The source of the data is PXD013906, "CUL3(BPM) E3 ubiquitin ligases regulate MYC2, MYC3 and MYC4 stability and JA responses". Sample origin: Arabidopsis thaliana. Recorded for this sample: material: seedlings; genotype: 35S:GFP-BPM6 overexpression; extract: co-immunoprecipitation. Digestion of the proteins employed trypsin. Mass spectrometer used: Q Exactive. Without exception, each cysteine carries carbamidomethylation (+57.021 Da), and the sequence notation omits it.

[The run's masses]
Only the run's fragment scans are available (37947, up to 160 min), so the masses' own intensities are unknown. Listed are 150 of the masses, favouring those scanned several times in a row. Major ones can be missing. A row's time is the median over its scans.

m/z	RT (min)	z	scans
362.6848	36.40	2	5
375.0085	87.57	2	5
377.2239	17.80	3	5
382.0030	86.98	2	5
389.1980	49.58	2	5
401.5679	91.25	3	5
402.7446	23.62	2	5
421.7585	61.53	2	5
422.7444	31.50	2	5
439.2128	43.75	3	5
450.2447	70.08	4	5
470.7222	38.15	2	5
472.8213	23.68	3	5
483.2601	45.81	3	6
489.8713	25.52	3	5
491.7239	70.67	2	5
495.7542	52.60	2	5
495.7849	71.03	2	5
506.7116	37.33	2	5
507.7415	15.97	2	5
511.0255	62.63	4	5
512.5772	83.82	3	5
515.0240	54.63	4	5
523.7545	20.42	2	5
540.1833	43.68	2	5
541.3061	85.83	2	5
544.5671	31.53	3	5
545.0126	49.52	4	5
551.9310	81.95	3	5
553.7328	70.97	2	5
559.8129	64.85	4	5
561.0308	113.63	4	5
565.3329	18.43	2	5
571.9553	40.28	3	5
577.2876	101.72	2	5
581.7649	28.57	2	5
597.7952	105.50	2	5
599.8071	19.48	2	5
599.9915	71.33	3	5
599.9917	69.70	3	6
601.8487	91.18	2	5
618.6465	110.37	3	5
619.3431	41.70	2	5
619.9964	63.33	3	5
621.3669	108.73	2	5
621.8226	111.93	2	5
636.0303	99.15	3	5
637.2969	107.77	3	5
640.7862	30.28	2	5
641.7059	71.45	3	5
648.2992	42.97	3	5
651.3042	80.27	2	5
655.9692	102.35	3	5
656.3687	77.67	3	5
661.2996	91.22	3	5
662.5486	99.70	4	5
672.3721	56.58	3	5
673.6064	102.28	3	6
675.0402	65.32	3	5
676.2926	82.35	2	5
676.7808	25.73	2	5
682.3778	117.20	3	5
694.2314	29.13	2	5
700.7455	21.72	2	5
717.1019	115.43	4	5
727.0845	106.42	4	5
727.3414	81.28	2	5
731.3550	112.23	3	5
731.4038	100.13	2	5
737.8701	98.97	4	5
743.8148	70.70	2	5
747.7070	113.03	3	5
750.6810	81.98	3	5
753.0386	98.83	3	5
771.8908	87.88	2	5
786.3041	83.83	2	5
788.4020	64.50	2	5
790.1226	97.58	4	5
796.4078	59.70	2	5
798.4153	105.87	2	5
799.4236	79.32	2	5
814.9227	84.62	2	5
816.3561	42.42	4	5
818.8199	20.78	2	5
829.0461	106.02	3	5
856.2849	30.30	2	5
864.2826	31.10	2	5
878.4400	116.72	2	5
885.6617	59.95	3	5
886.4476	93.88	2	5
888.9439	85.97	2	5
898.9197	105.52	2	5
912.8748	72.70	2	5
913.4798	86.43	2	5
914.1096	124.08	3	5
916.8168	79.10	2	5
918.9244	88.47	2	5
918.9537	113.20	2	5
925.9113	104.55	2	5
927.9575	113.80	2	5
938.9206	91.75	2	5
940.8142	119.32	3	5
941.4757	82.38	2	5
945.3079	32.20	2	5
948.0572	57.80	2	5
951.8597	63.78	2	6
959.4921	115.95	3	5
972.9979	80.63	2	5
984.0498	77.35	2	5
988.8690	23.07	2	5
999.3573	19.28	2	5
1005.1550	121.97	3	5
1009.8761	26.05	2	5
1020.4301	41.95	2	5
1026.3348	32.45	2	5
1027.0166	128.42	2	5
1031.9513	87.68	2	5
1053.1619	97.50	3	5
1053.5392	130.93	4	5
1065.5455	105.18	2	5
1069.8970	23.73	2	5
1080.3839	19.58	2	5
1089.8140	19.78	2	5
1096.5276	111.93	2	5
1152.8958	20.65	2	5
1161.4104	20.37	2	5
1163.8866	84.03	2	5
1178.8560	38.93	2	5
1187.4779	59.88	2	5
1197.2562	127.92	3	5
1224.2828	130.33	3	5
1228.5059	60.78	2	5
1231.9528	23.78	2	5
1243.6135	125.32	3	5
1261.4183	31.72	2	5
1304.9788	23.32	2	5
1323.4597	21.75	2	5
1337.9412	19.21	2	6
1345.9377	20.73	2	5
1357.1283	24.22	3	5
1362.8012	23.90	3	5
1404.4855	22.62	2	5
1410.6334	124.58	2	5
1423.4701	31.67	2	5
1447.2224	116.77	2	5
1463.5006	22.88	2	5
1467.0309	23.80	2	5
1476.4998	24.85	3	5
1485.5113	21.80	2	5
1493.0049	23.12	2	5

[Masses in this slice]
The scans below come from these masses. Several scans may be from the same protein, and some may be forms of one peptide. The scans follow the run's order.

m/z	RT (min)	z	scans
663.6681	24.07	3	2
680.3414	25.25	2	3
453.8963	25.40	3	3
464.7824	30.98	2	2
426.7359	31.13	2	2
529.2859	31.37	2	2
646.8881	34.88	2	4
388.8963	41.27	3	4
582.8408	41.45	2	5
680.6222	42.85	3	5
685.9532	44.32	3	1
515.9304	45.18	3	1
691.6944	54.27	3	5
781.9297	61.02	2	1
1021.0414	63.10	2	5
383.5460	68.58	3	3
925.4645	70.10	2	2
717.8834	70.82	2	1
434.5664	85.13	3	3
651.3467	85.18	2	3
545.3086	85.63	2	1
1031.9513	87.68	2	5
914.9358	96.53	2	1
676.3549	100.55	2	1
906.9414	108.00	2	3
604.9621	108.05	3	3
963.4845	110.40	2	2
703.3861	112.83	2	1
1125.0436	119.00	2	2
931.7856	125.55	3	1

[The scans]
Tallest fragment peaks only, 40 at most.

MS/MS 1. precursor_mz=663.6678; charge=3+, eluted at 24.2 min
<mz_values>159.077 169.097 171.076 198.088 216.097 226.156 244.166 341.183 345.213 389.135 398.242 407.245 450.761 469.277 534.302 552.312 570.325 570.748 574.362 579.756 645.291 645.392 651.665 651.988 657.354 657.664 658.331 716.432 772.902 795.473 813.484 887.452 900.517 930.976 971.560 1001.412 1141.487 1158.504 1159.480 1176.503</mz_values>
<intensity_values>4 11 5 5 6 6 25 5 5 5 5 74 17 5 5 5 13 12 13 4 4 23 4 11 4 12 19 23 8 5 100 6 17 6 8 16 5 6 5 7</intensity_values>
Fragment matches: y(2) (244.17); y(3) (345.21); y(5) (574.36); y(6) (645.39); y(7) (716.43); y(8) (813.48); y(8)^2+ (407.25); y(9) (900.52); y(9)^2+ (450.76); y(10) (971.56); y(16)^2+ (772.90); y(18)^2+ (887.45); y(19)^2+ (930.98); b(2) (216.10); b(12) (1176.50); y(2)-H2O (226.16); y(8)-H2O (795.47); y(8)-H2O^2+ (398.24); b(2)-H2O (198.09); b(10)-NH3 (1001.41); b(12)-H2O (1158.50); b(12)-NH3 (1159.48); b(12)-H2O^2+ (579.76); precursor-H2O^3+ (657.66); internal AS (159.08); internal PA (169.10); internal PAAT (341.18); internal PAATK (469.28); internal PAATKT (570.33)
Match: QSTQGKSDGEASPAATKTPK
Estimated confidence: 99%

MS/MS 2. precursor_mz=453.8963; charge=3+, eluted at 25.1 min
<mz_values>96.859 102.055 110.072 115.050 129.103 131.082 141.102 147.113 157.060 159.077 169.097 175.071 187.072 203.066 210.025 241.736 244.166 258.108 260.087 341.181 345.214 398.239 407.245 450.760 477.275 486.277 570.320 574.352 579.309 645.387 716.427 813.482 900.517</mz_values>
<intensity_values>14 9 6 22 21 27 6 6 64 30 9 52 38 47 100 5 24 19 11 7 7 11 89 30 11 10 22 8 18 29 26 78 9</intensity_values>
Relative to scan 1, this peptide measures about 629.31 Da lighter. The peaks in common include that scan's y(3), y(5), y(6), y(7), y(8), y(8)^2+, y(9) and y(9)^2+.
Fragment matches: y(1) (147.11); y(2) (244.17); y(3) (345.21); y(5) (574.35); y(6) (645.39); y(7) (716.43); y(8) (813.48); y(8)^2+ (407.25); y(9) (900.52); y(9)^2+ (450.76); y(10)^2+ (486.28); y(12)^2+ (579.31); b(2) (203.07); b(3) (260.09); y(1)-H2O (129.10); y(8)-H2O^2+ (398.24); y(10)-H2O^2+ (477.28); a(2) (175.07); internal AS-CO (131.08); internal PA-CO (141.10); internal AS (159.08); internal PA (169.10); internal GE (187.07); internal GEA (258.11); internal PAAT (341.18); internal PAATKT (570.32); imm(E) (102.06)
Match: SDGEASPAATKTPK
Estimated confidence: 99%

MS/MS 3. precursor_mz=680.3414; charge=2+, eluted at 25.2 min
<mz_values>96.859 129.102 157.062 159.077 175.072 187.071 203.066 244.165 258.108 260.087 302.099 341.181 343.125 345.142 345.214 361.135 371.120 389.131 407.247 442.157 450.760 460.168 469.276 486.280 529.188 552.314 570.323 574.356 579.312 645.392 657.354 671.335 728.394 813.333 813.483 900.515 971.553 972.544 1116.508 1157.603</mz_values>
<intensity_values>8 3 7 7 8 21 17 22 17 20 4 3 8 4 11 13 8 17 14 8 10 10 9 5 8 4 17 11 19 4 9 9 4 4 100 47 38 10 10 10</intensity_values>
The same neutral mass as scan 2, at another charge and at about the same time. Shared peaks include that scan's y(5), y(6), y(8), y(8)^2+, y(9), y(9)^2+, y(10)^2+ and y(12)^2+.
Fragment matches: y(2) (244.17); y(3) (345.21); y(5) (574.36); y(6) (645.39); y(8) (813.48); y(8)^2+ (407.25); y(9) (900.52); y(9)^2+ (450.76); y(10) (971.55); y(10)^2+ (486.28); y(12)^2+ (579.31); b(2) (203.07); b(3) (260.09); b(4) (389.13); b(5) (460.17); b(12) (1116.51); y(1)-H2O (129.10); b(4)-H2O (371.12); b(5)-H2O (442.16); b(6)-H2O (529.19); a(2) (175.07); a(4) (361.14); precursor-H2O^2+ (671.34); internal AS (159.08); internal GE (187.07); internal GEA (258.11); internal DGE (302.10); internal PAAT (341.18); internal GEAS (345.14); internal PAATK (469.28); internal PAATKT (570.32)
Match: SDGEASPAATKTPK
Estimated confidence: 99%

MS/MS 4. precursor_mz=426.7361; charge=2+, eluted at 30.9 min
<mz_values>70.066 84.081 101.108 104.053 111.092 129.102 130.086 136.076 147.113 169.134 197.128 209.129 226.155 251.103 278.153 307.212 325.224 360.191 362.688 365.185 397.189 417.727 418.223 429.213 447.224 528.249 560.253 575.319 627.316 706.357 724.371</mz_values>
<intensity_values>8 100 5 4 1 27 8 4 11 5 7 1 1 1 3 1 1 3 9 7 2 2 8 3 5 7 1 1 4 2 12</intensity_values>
Fragment matches: y(1) (147.11); y(2) (278.15); y(3) (365.19); y(4) (528.25); y(5) (627.32); y(6) (724.37); y(6)^2+ (362.69); b(2) (226.16); b(3) (325.22); b(5) (575.32); b(6) (706.36); y(1)-H2O (129.10); y(1)-NH3 (130.09); b(2)-NH3 (209.13); b(3)-H2O (307.21); a(1) (101.11); precursor-H2O^2+ (417.73); precursor-NH3^2+ (418.22); internal PVY (360.19); internal PVYS (447.22); imm(P) (70.07); imm(K-NH3) (84.08); imm(M) (104.05); imm(Y) (136.08)
Match: KPVYSMK
Estimated confidence: 99%

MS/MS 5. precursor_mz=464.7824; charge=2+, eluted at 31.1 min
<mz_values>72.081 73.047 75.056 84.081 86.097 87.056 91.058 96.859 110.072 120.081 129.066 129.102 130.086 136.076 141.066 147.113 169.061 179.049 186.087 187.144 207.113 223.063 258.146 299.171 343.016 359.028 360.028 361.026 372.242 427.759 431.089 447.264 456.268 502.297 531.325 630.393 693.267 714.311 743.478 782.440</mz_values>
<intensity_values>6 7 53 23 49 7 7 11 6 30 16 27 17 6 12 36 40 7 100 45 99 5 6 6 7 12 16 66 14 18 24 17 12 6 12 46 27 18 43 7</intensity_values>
Fragment matches: y(1) (147.11); y(4) (531.33); y(5) (630.39); y(6) (743.48); y(6)^2+ (372.24); b(2) (186.09); b(3) (299.17); y(1)-H2O (129.10); y(1)-NH3 (130.09); y(2)-H2O (258.15); y(7)-NH3^2+ (427.76); b(2)-NH3 (169.06); precursor-NH3^2+ (456.27); imm(V) (72.08); imm(K-NH3) (84.08); imm(L/I) (86.10)
Match: GQIVRVEK
Estimated confidence: 95%

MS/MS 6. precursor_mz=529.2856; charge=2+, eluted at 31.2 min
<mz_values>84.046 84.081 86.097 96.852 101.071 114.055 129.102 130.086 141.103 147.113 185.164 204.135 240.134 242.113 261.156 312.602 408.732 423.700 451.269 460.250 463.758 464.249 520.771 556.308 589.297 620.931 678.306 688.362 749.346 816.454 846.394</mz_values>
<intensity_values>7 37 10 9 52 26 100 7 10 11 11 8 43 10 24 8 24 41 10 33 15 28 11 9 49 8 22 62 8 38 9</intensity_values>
Fragment matches: y(1) (147.11); y(2) (204.14); y(3) (261.16); y(5) (460.25); y(6) (589.30); y(7) (688.36); y(8) (816.45); y(8)^2+ (408.73); b(1) (114.06); b(2) (242.11); y(1)-H2O (129.10); y(1)-NH3 (130.09); y(9)-H2O^2+ (463.76); y(9)-NH3^2+ (464.25); b(4)-H2O (451.27); precursor-NH3^2+ (520.77); imm(E-H2O) (84.05); imm(K-NH3) (84.08); imm(Q) (101.07)
Match: [+42.0106]-AQKVEAQGGK
Estimated confidence: 99%

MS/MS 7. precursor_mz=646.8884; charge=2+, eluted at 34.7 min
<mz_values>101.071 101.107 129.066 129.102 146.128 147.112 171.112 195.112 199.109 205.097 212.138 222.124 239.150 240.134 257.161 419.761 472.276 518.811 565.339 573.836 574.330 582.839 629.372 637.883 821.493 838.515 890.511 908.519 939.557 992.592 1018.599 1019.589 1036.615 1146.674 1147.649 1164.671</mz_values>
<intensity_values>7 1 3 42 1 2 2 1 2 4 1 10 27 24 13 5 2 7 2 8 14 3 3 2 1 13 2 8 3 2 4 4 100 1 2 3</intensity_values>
Fragment matches: y(1) (147.11); y(4) (472.28); y(7) (838.52); y(7)^2+ (419.76); y(8) (939.56); y(9) (1036.62); y(9)^2+ (518.81); y(10) (1164.67); y(10)^2+ (582.84); b(2) (257.16); b(7) (821.49); b(10) (1146.67); b(10)^2+ (573.84); y(1)-H2O (129.10); y(9)-H2O (1018.60); y(9)-NH3 (1019.59); y(10)-NH3 (1147.65); y(10)-NH3^2+ (574.33); b(2)-H2O (239.15); b(2)-NH3 (240.13); a(1) (101.11); precursor-H2O^2+ (637.88); internal PT-CO (171.11); internal PT (199.11); imm(Q) (101.07)
Match: KQPTPLRPVEK
Estimated confidence: 99%

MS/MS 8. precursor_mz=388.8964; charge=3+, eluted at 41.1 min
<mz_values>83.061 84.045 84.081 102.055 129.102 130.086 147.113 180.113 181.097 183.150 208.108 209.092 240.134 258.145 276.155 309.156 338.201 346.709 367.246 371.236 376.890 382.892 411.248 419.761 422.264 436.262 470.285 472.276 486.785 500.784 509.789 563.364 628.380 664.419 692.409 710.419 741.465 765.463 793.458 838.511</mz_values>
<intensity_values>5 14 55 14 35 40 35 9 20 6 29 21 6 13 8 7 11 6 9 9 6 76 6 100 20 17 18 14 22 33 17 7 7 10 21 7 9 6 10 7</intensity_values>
Compared with scan 7, the neutral mass is about 128.09 Da lighter. The peaks in common include that scan's y(1), y(4), y(7) and y(7)^2+. Moved by the same mass, divided by the ion's charge: that scan's b(10)^2+ to 509.79 (b(9)^2+ here).
Fragment matches: y(1) (147.11); y(2) (276.16); y(4) (472.28); y(5) (628.38); y(6) (741.47); y(6)^2+ (371.24); y(7) (838.51); y(7)^2+ (419.76); y(8)^2+ (470.29); b(9)^2+ (509.79); y(1)-H2O (129.10); y(1)-NH3 (130.09); y(2)-H2O (258.15); y(7)-NH3^2+ (411.25); b(2)-H2O (208.11); b(2)-NH3 (209.09); b(3)-H2O (309.16); b(6)-H2O^2+ (338.20); b(8)-H2O^2+ (436.26); b(9)-H2O^2+ (500.78); precursor-H2O^3+ (382.89); internal PLR (367.25); internal PLRPV (563.36); internal PLRPVE (692.41); imm(E-H2O) (84.05); imm(K-NH3) (84.08); imm(E) (102.06)
Match: QPTPLRPVEK
Estimated confidence: 99%

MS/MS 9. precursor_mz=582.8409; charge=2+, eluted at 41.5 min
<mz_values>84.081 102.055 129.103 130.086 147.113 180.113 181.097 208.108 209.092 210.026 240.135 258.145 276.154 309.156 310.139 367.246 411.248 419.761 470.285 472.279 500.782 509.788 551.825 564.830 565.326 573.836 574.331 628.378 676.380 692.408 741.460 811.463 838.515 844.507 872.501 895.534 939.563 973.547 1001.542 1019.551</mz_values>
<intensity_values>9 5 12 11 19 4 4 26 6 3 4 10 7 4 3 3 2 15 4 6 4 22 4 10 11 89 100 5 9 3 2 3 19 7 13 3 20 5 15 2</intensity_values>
The same neutral mass as scan 8, in a different charge state and at about the same time. Shared peaks include that scan's y(1), y(2), y(4), y(5), y(6), y(7), y(7)^2+ and y(8)^2+.
Fragment matches: y(1) (147.11); y(2) (276.15); y(4) (472.28); y(5) (628.38); y(6) (741.46); y(7) (838.52); y(7)^2+ (419.76); y(8) (939.56); y(8)^2+ (470.29); b(9)^2+ (509.79); y(1)-H2O (129.10); y(1)-NH3 (130.09); y(2)-H2O (258.15); y(7)-NH3^2+ (411.25); b(2)-H2O (208.11); b(2)-NH3 (209.09); b(3)-H2O (309.16); b(3)-NH3 (310.14); b(6)-NH3 (676.38); b(8)-NH3 (872.50); b(9)-NH3 (1001.54); b(9)-H2O^2+ (500.78); precursor-H2O^2+ (573.84); precursor-NH3^2+ (574.33); internal PLR (367.25); internal PLRPVE (692.41); imm(K-NH3) (84.08); imm(E) (102.06)
Match: QPTPLRPVEK
Estimated confidence: 99%

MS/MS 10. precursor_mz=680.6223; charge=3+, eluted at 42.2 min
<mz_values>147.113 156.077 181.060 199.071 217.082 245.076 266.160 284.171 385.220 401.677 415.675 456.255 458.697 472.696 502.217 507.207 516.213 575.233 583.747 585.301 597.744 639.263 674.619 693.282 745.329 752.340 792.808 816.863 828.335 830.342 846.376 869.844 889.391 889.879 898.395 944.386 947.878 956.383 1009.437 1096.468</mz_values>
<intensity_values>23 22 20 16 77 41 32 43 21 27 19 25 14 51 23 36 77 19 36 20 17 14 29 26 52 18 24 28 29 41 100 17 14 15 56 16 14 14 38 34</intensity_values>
Fragment matches: y(1) (147.11); y(2) (284.17); y(3) (385.22); y(4) (456.26); y(5) (585.30); y(6) (745.33); y(7) (846.38); y(8) (1009.44); y(9) (1096.47); y(12)^2+ (752.34); y(13)^2+ (816.86); y(14)^2+ (898.40); b(2) (245.08); b(5) (693.28); b(6) (830.34); b(6)^2+ (415.68); b(7) (944.39); b(7)^2+ (472.70); b(8)^2+ (516.21); b(9)^2+ (597.74); b(12)^2+ (792.81); y(2)-H2O (266.16); y(14)-H2O^2+ (889.39); y(14)-NH3^2+ (889.88); b(8)-H2O^2+ (507.21); b(10)-H2O^2+ (639.26); b(14)-H2O^2+ (869.84); a(2) (217.08); precursor-H2O^3+ (674.62)
Match: DEYERHNSYTCEATHK
Estimated confidence: 99%

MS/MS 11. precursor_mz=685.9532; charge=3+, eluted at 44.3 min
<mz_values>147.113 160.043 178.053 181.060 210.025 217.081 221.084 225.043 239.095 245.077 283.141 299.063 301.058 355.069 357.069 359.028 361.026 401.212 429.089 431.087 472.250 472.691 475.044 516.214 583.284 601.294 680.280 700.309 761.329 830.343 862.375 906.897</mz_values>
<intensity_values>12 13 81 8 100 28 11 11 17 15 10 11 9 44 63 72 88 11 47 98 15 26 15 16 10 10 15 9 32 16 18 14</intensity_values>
Compared with scan 10, the neutral mass is about 15.99 Da heavier. Recurring here: that scan's b(2), b(6), b(7)^2+, b(8)^2+ and y(1). Moved by the same mass: that scan's y(3) to 401.21, y(4) to 472.25, y(5) to 601.29, y(6) to 761.33, y(7) to 862.38.
Fragment matches: y(1) (147.11); y(3) (401.21); y(4) (472.25); y(5) (601.29); y(6) (761.33); y(7) (862.38); b(2) (245.08); b(6) (830.34); b(7)^2+ (472.69); b(8)^2+ (516.21); y(2)-NH3 (283.14); y(5)-H2O (583.28); a(2) (217.08); precursor-NH3^3+ (680.28)
Match: DEYERHNSYTCEATH[+15.9949]K
Estimated confidence: 75%

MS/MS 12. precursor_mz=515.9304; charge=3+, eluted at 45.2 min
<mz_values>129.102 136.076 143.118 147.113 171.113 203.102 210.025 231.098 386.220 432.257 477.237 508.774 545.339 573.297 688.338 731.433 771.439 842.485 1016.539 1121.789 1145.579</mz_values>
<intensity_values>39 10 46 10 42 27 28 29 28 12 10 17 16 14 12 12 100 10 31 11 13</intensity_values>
Fragment matches: y(3) (432.26); y(4) (545.34); y(6) (771.44); y(6)^2+ (386.22); y(7) (842.49); y(9) (1016.54); y(9)^2+ (508.77); y(10) (1145.58); y(10)^2+ (573.30); y(12)^2+ (688.34); b(2) (171.11); a(2) (143.12); internal TE-CO (203.10); internal TE (231.10)
Match: VATEESSAPEIKER
Estimated confidence: 99%

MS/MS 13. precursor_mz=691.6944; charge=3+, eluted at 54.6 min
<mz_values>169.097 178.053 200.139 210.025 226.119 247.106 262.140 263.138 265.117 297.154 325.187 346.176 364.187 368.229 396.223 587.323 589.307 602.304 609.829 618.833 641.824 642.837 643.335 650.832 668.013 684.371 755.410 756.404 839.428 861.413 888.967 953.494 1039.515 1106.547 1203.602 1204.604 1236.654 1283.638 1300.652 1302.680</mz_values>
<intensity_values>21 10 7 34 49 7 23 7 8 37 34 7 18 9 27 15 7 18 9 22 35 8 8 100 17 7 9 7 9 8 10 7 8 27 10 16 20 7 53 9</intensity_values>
Fragment matches: y(2) (262.14); y(9) (1106.55); y(10) (1203.60); y(10)^2+ (602.30); y(11) (1300.65); y(11)^2+ (650.83); y(14)^2+ (839.43); y(15)^2+ (888.97); y(17)^3+ (668.01); b(2) (169.10); b(3) (297.15); b(4) (396.22); y(11)-CH4SO (1236.65); y(11)-NH3 (1283.64); y(11)-CH4SO^2+ (618.83); y(11)-H2O^2+ (641.82); b(7)-H2O (755.41); a(4) (368.23); internal AK (200.14); internal PQ (226.12); internal YT-H2O (247.11); internal VY (263.14); internal YT (265.12); internal PQV (325.19); internal VYT-H2O (346.18); internal VYT (364.19)
Match: APQVYTIPPP[+15.9949]KEQM[+15.9949]AKDK
Estimated confidence: 35%

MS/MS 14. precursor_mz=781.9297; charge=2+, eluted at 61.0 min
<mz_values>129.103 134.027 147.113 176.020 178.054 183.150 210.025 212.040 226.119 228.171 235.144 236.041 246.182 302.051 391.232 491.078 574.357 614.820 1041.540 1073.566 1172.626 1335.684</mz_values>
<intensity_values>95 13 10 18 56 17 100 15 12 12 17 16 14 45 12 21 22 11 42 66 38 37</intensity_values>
Fragment matches: y(1) (147.11); y(2) (246.18); y(6) (574.36); y(11) (1073.57); y(12) (1172.63); y(13) (1335.68); b(2) (228.17); b(3) (391.23); y(1)-H2O (129.10); b(12)-H2O^2+ (614.82)
Match: KVYVGQAQDGISAVK
Estimated confidence: 90%

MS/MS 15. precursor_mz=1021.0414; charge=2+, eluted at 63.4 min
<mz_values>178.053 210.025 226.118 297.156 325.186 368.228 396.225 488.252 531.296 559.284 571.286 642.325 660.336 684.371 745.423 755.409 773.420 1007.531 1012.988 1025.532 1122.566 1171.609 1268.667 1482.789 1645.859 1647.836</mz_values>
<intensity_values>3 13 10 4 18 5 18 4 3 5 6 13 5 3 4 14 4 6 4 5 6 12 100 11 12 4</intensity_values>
Fragment matches: y(10) (1171.61); y(11) (1268.67); y(13) (1482.79); y(14) (1645.86); b(3) (297.16); b(4) (396.23); b(5) (559.28); b(6) (660.34); b(7) (773.42); b(6)-H2O (642.33); b(7)-H2O (755.41); a(4) (368.23); a(5) (531.30); a(7) (745.42); internal PQ (226.12); internal PQV (325.19); internal PQVY (488.25)
Match: APQVYTIPPPKEQMAKDK
Estimated confidence: 90%

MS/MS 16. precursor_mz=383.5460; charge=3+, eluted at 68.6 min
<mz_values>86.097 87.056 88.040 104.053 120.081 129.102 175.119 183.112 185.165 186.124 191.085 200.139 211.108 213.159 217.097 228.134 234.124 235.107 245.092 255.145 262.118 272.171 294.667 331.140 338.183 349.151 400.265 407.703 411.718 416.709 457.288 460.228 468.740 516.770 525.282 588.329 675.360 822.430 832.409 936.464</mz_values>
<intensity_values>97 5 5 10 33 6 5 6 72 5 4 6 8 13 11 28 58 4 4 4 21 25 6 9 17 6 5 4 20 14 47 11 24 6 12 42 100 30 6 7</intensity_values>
Fragment matches: y(1) (175.12); y(2) (272.17); y(3) (400.27); y(4) (457.29); y(5) (588.33); y(5)^2+ (294.67); y(6) (675.36); y(6)^2+ (338.18); y(7) (822.43); y(7)^2+ (411.72); y(8) (936.46); y(8)^2+ (468.74); y(9)^2+ (525.28); b(2) (213.16); y(2)-NH3 (255.15); y(8)-NH3^2+ (460.23); y(9)-NH3^2+ (516.77); a(2) (185.17); internal GK (186.12); internal LN-CO (200.14); internal FS-H2O (217.10); internal LN (228.13); internal NF-CO (234.12); internal FS (235.11); internal NF (262.12); internal NFS-H2O (331.14); internal NFS (349.15); imm(L/I) (86.10); imm(N) (87.06); imm(M) (104.05); imm(F) (120.08)
Match: VLNFSMGKPR
Estimated confidence: 99%

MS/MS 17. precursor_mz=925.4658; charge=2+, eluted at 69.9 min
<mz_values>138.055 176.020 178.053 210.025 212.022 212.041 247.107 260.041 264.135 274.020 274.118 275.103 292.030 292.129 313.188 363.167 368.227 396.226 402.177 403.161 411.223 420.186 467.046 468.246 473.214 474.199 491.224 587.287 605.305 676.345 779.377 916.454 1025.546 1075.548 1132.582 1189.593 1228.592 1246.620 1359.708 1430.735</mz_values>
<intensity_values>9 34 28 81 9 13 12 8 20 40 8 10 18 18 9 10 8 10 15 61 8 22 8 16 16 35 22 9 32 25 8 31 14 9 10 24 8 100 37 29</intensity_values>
Fragment matches: y(3) (411.22); y(4) (468.25); y(5) (605.31); y(6) (676.35); y(10) (1075.55); y(11) (1132.58); y(12) (1189.59); y(13) (1246.62); y(14) (1359.71); y(15) (1430.74); b(2) (292.13); b(3) (420.19); b(4) (491.22); b(2)-H2O (274.12); b(2)-NH3 (275.10); b(3)-H2O (402.18); b(3)-NH3 (403.16); b(4)-H2O (473.21); b(4)-NH3 (474.20); b(5)-NH3 (587.29); b(13)-NH3 (1228.59); a(2) (264.14); precursor-H2O^2+ (916.45); internal QAL (313.19); internal YQA (363.17)
Match: QYQALGGGANTIAHGYTK
Estimated confidence: 99%

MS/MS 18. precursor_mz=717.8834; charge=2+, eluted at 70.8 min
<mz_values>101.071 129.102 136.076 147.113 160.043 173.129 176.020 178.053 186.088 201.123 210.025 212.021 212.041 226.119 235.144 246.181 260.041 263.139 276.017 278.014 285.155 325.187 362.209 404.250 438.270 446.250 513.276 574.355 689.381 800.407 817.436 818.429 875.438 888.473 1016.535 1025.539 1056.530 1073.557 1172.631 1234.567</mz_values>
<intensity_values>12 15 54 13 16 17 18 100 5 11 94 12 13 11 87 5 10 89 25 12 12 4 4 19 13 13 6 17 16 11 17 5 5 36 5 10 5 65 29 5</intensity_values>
Against scan 14, the neutral mass is about 128.09 Da lighter. Shared peaks include scan 14's y(1), y(2), y(6), y(11) and y(12). Moved by the same mass: that scan's b(3) to 263.14 (b(2) here).
Fragment matches: y(1) (147.11); y(2) (246.18); y(4) (404.25); y(6) (574.36); y(7) (689.38); y(8) (817.44); y(9) (888.47); y(10) (1016.54); y(11) (1073.56); y(12) (1172.63); b(2) (263.14); b(3) (362.21); y(1)-H2O (129.10); y(8)-NH3 (800.41); y(11)-NH3 (1056.53); a(2) (235.14); internal IS-CO (173.13); internal GQ (186.09); internal IS (201.12); internal VGQ (285.16); imm(Q) (101.07); imm(Y) (136.08)
Match: VYVGQAQDGISAVK
Estimated confidence: 99%

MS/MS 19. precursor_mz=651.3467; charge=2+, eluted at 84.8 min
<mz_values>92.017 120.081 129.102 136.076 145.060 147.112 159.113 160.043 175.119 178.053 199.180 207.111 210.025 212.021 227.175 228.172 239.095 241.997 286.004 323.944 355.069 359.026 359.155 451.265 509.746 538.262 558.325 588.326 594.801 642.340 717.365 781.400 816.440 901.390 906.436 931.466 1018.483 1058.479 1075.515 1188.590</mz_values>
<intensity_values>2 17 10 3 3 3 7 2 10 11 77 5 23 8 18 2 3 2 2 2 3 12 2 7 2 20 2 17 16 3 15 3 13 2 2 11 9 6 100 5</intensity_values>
Fragment matches: y(1) (175.12); y(3) (451.27); y(4) (588.33); y(5) (717.37); y(6) (816.44); y(7) (931.47); y(8) (1018.48); y(8)^2+ (509.75); y(9) (1075.52); y(9)^2+ (538.26); y(10) (1188.59); y(10)^2+ (594.80); b(2) (227.18); y(9)-NH3 (1058.48); a(2) (199.18); precursor-H2O^2+ (642.34); internal GS (145.06); internal GSDV (359.16); imm(Y) (136.08)
Match: LIGSDVEHYIR
Estimated confidence: 99%

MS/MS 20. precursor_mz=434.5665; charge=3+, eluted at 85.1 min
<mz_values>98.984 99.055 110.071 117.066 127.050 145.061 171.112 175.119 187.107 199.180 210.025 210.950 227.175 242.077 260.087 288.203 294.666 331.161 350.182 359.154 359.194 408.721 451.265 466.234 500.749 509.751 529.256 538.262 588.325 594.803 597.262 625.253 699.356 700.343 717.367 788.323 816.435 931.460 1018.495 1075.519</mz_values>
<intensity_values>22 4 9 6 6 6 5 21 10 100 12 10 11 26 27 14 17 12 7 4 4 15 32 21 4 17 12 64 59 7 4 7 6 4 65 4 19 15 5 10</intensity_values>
Same neutral mass as scan 19, in a different charge state and at about the same time. The peaks in common include scan 19's y(5), y(6), y(7), y(8), y(8)^2+, y(9), y(9)^2+ and y(10)^2+.
Fragment matches: y(1) (175.12); y(2) (288.20); y(3) (451.27); y(4) (588.33); y(4)^2+ (294.67); y(5) (717.37); y(6) (816.44); y(6)^2+ (408.72); y(7) (931.46); y(7)^2+ (466.23); y(8) (1018.50); y(8)^2+ (509.75); y(9) (1075.52); y(9)^2+ (538.26); y(10)^2+ (594.80); b(2) (227.18); y(5)-H2O (699.36); y(5)-NH3 (700.34); y(5)-H2O^2+ (350.18); y(8)-H2O^2+ (500.75); y(9)-H2O^2+ (529.26); a(2) (199.18); internal GS-CO (117.07); internal GS-H2O (127.05); internal GS (145.06); internal IG (171.11); internal GSD-H2O (242.08); internal GSD (260.09); internal GSDV (359.15); imm(H) (110.07)
Match: LIGSDVEHYIR
Estimated confidence: 99%

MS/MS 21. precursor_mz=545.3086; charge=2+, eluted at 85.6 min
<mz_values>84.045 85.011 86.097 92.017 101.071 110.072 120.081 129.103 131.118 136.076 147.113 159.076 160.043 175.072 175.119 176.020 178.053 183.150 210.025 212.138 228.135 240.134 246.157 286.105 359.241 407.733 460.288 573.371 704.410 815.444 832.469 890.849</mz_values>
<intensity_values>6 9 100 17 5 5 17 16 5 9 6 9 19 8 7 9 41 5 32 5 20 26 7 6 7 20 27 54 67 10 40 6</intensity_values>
Fragment matches: y(1) (175.12); y(2) (246.16); y(3) (359.24); y(4) (460.29); y(5) (573.37); y(6) (704.41); y(7) (832.47); b(2) (159.08); y(7)-NH3 (815.44); y(7)-H2O^2+ (407.73); b(3)-H2O (240.13); internal VQ (228.14); imm(Q-NH3) (84.05); imm(L/I) (86.10); imm(Q) (101.07)
Match: GTVQMLTLAR
Estimated confidence: 99%

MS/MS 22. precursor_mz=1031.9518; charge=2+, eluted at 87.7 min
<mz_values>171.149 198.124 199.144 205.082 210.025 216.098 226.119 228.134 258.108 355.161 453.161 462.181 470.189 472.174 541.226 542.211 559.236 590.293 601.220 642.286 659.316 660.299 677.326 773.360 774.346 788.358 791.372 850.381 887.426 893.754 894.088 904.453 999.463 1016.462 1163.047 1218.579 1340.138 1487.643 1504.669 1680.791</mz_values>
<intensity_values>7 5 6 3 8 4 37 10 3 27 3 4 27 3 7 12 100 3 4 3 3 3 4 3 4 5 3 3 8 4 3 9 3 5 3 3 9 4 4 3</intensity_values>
Fragment matches: y(2) (205.08); y(4) (462.18); y(5) (559.24); b(2) (228.13); b(5) (590.29); b(6) (677.33); b(7) (791.37); b(8) (904.45); b(15) (1504.67); y(5)-H2O (541.23); y(5)-NH3 (542.21); b(6)-H2O (659.32); b(6)-NH3 (660.30); b(7)-H2O (773.36); b(7)-NH3 (774.35); b(8)-NH3 (887.43); b(9)-NH3 (1016.46); b(15)-NH3 (1487.64); internal QP-CO (198.12); internal NT (216.10); internal QP (226.12); internal QE (258.11); internal PQE (355.16); internal PQED (470.19)
Match: VQFNTSNIEGGGDGQPQEDA
Estimated confidence: 90%

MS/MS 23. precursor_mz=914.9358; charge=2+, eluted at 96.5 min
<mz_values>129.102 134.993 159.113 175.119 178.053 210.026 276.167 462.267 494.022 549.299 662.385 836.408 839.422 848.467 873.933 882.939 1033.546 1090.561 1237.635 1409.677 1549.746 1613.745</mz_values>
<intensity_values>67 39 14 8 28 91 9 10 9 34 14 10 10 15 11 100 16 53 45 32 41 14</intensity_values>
Fragment matches: y(1) (175.12); y(2) (276.17); y(4) (462.27); y(5) (549.30); y(6) (662.39); y(7) (848.47); y(9) (1033.55); y(10) (1090.56); y(11) (1237.64); y(13) (1409.68); y(15) (1613.75); y(15)-CH4SO (1549.75); precursor-CH4SO^2+ (882.94)
Match: SKGM[+15.9949]GDFGGQWLSSVTR
Estimated confidence: 99%

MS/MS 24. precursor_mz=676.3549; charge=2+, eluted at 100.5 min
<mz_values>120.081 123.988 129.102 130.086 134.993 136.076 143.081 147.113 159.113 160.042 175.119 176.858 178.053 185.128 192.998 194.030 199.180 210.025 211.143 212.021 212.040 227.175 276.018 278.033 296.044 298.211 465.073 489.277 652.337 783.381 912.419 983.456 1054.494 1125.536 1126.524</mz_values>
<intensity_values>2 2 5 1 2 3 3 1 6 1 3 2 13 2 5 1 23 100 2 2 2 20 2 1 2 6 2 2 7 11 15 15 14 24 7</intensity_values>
Fragment matches: y(1) (175.12); y(4) (489.28); y(5) (652.34); y(6) (783.38); y(7) (912.42); y(8) (983.46); y(9) (1054.49); y(10) (1125.54); b(2) (227.18); b(3) (298.21); a(2) (199.18); internal AA (143.08); internal LA (185.13); imm(Y) (136.08)
Match: LLAAAEMYNLSR
Estimated confidence: 99%

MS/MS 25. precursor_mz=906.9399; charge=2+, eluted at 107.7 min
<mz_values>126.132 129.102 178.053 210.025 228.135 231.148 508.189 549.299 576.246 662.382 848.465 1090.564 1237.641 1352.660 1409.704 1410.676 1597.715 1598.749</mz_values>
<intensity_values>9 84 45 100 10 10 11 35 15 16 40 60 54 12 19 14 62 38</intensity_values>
Compared with scan 23, the neutral mass is about 15.99 Da lighter. The peaks in common include scan 23's y(5), y(6), y(7), y(10) and y(11).
Fragment matches: y(5) (549.30); y(6) (662.38); y(7) (848.47); y(10) (1090.56); y(11) (1237.64); y(12) (1352.66); b(6) (576.25)
Match: SKGMGDFGGQWLSSVTR
Estimated confidence: 95%

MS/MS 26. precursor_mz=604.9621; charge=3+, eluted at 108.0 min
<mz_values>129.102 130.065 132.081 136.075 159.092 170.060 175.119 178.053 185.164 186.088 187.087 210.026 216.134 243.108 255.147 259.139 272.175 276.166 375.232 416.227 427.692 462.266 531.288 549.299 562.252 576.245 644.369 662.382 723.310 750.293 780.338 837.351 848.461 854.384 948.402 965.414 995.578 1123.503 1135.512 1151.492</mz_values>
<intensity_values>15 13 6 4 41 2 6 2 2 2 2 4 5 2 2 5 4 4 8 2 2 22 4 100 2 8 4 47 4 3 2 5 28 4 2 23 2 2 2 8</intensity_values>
Same neutral mass as scan 25, in a different charge state and at about the same time. The peaks in common include scan 25's b(6), y(5), y(6) and y(7).
Fragment matches: y(1) (175.12); y(2) (276.17); y(3) (375.23); y(4) (462.27); y(5) (549.30); y(6) (662.38); y(7) (848.46); b(2) (216.13); b(6) (576.25); b(7) (723.31); b(8) (780.34); b(9) (837.35); b(10) (965.41); b(11) (1151.49); y(2)-NH3 (259.14); y(5)-H2O (531.29); y(6)-H2O (644.37); b(3)-H2O (255.15); a(11) (1123.50); internal GQ (186.09); internal GGQ (243.11); imm(W) (159.09)
Match: SKGMGDFGGQWLSSVTR
Estimated confidence: 99%

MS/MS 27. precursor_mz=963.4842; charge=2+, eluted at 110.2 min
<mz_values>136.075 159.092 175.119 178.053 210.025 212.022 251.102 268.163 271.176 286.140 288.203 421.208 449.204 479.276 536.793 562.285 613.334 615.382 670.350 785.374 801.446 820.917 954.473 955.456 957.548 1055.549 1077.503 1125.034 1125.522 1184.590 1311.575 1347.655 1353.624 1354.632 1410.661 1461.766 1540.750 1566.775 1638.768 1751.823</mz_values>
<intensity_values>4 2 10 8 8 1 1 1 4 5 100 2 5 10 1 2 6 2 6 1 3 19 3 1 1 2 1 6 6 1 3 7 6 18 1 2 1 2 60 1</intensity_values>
Fragment matches: y(1) (175.12); y(2) (288.20); y(5) (615.38); y(7) (801.45); y(8) (957.55); y(8)^2+ (479.28); y(9)^2+ (536.79); y(13)^2+ (820.92); b(3) (286.14); b(4) (449.20); b(5) (562.29); b(9) (1125.52); b(11) (1311.58); b(12) (1410.66); b(14) (1638.77); y(2)-NH3 (271.18); y(9)-NH3 (1055.55); y(10)-NH3 (1184.59); y(11)-NH3 (1347.66); a(4) (421.21); precursor-H2O^2+ (954.47); imm(Y) (136.08)
Match: GLDYIYEDRGEVLDLR
Estimated confidence: 99%

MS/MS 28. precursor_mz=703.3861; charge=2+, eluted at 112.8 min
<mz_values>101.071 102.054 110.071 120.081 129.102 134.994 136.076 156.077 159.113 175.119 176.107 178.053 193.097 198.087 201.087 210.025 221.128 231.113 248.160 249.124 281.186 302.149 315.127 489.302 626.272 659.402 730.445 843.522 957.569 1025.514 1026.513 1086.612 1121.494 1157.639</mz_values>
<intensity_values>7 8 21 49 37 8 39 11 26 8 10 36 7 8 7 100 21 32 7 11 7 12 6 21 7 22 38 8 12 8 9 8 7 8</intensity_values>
Fragment matches: y(2) (248.16); y(4) (489.30); y(6) (659.40); y(7) (730.45); y(8) (843.52); y(9) (957.57); y(10) (1086.61); y(11) (1157.64); b(2) (249.12); y(1)-H2O (129.10); b(2)-H2O (231.11); b(3)-H2O (302.15); a(2) (221.13); internal AEN (315.13); imm(Q) (101.07); imm(E) (102.05); imm(F) (120.08)
Match: FTAENLAAVLQTK
Estimated confidence: 99%

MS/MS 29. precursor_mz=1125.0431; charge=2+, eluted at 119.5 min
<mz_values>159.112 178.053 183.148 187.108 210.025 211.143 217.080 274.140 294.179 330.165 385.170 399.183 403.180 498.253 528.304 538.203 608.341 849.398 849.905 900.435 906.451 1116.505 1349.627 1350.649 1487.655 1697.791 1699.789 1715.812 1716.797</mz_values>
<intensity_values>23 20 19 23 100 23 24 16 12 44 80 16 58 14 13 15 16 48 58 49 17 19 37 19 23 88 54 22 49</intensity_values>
Fragment matches: no ion series assigned
Match: no confident match

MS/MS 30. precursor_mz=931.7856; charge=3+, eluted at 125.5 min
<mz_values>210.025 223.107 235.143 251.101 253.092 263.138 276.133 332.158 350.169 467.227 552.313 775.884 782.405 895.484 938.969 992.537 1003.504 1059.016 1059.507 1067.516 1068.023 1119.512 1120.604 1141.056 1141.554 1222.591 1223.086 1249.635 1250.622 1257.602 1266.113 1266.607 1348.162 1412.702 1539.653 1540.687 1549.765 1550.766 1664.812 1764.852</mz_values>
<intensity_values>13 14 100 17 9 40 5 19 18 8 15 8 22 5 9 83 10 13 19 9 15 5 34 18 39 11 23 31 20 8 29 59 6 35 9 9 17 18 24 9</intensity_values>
Fragment matches: y(4) (552.31); y(6) (782.41); y(7) (895.48); y(8) (992.54); y(10) (1120.60); y(11) (1249.64); y(12) (1412.70); y(13) (1549.77); y(14) (1664.81); y(16)^2+ (938.97); y(17)^2+ (1003.50); y(18)^2+ (1067.52); y(19)^2+ (1141.06); y(20)^2+ (1222.59); y(21)^2+ (1266.11); b(2) (263.14); b(3) (350.17); y(18)-NH3^2+ (1059.02); y(21)-NH3^2+ (1257.60); b(3)-H2O (332.16); a(2) (235.14); internal YS-CO (223.11); internal YS (251.10); internal DH (253.09); internal FQ (276.13); y(18)^2+ M+1 (1068.02); y(19)^2+ M+1 (1141.55); y(20)^2+ M+1 (1223.09); y(21)^2+ M+1 (1266.61); y(13) M+1 (1550.77)
Match: VYSYFQELVDHYEGAPLTEYTLR
Estimated confidence: 99%

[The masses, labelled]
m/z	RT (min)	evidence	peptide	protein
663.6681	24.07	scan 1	QSTQGKSDGEASPAATKTPK	ndhO
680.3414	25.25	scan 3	SDGEASPAATKTPK	ndhO
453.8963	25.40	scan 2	SDGEASPAATKTPK	ndhO
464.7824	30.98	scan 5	GQIVRVEK	ndhO
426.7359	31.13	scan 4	KPVYSMK	ndhO
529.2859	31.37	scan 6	[+42.0106]-AQKVEAQGGK	PBP1
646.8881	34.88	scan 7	KQPTPLRPVEK	ndhM
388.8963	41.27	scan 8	QPTPLRPVEK	ndhM
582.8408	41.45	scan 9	QPTPLRPVEK	ndhM
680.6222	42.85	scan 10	DEYERHNSYTCEATHK	-
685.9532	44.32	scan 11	DEYERHNSYTCEATH[+15.9949]K (uncertain)	-
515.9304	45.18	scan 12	VATEESSAPEIKER	ERD10
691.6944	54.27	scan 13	APQVYTIPPP[+15.9949]KEQM[+15.9949]AKDK (only a guess)	-
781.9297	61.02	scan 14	KVYVGQAQDGISAVK	PBP1 (or a close relative)
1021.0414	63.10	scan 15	APQVYTIPPPKEQMAKDK	-
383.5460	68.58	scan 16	VLNFSMGKPR	ndhM
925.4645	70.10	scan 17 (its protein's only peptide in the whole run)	QYQALGGGANTIAHGYTK	PIP1-2 (rests on one peptide)
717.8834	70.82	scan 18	VYVGQAQDGISAVK	PBP1 (or a close relative)
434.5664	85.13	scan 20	LIGSDVEHYIR	ndhM
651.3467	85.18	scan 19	LIGSDVEHYIR	ndhM
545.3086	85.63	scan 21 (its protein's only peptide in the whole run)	GTVQMLTLAR	CCZ1A (or a close relative) (rests on one peptide)
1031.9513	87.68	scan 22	VQFNTSNIEGGGDGQPQEDA	ndhM
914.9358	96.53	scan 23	SKGM[+15.9949]GDFGGQWLSSVTR	ndhM
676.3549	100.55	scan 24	LLAAAEMYNLSR	BPM6
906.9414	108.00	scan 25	SKGMGDFGGQWLSSVTR	ndhM
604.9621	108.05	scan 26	SKGMGDFGGQWLSSVTR	ndhM
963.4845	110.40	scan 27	GLDYIYEDRGEVLDLR	ndhO
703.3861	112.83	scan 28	FTAENLAAVLQTK	BPM6
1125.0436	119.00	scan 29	unknown	-
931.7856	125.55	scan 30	VYSYFQELVDHYEGAPLTEYTLR	ndhM

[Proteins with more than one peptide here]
- Scans 1, 2, 3, 4, 5 and 27: 5 peptides of NAD(P)H-quinone oxidoreductase subunit O, chloroplastic (ndhO, Q9S829). These scans cover residues 46-65, 70-76, 78-85 and 105-120 of its 158 residues.
- Scans 6, 14 and 18: 3 peptides of PYK10-binding protein 1 (PBP1, O04314). These scans cover residues 2-11 and 176-190 of its 298 residues. 2 of the peptides could also come from a close relative.
- Scans 7, 8, 9, 16, 19, 20, 22, 23, 25, 26 and 30: 7 peptides of NAD(P)H-quinone oxidoreductase subunit M, chloroplastic (ndhM, Q2V2S7). These scans cover residues 63-73, 79-95, 139-172 and 188-217 of its 217 residues.
- Scans 24 and 28: 2 peptides of BTB/POZ and MATH domain-containing protein 6 (BPM6, A1L4W5). These scans cover residues 295-306 and 346-358 of its 415 residues.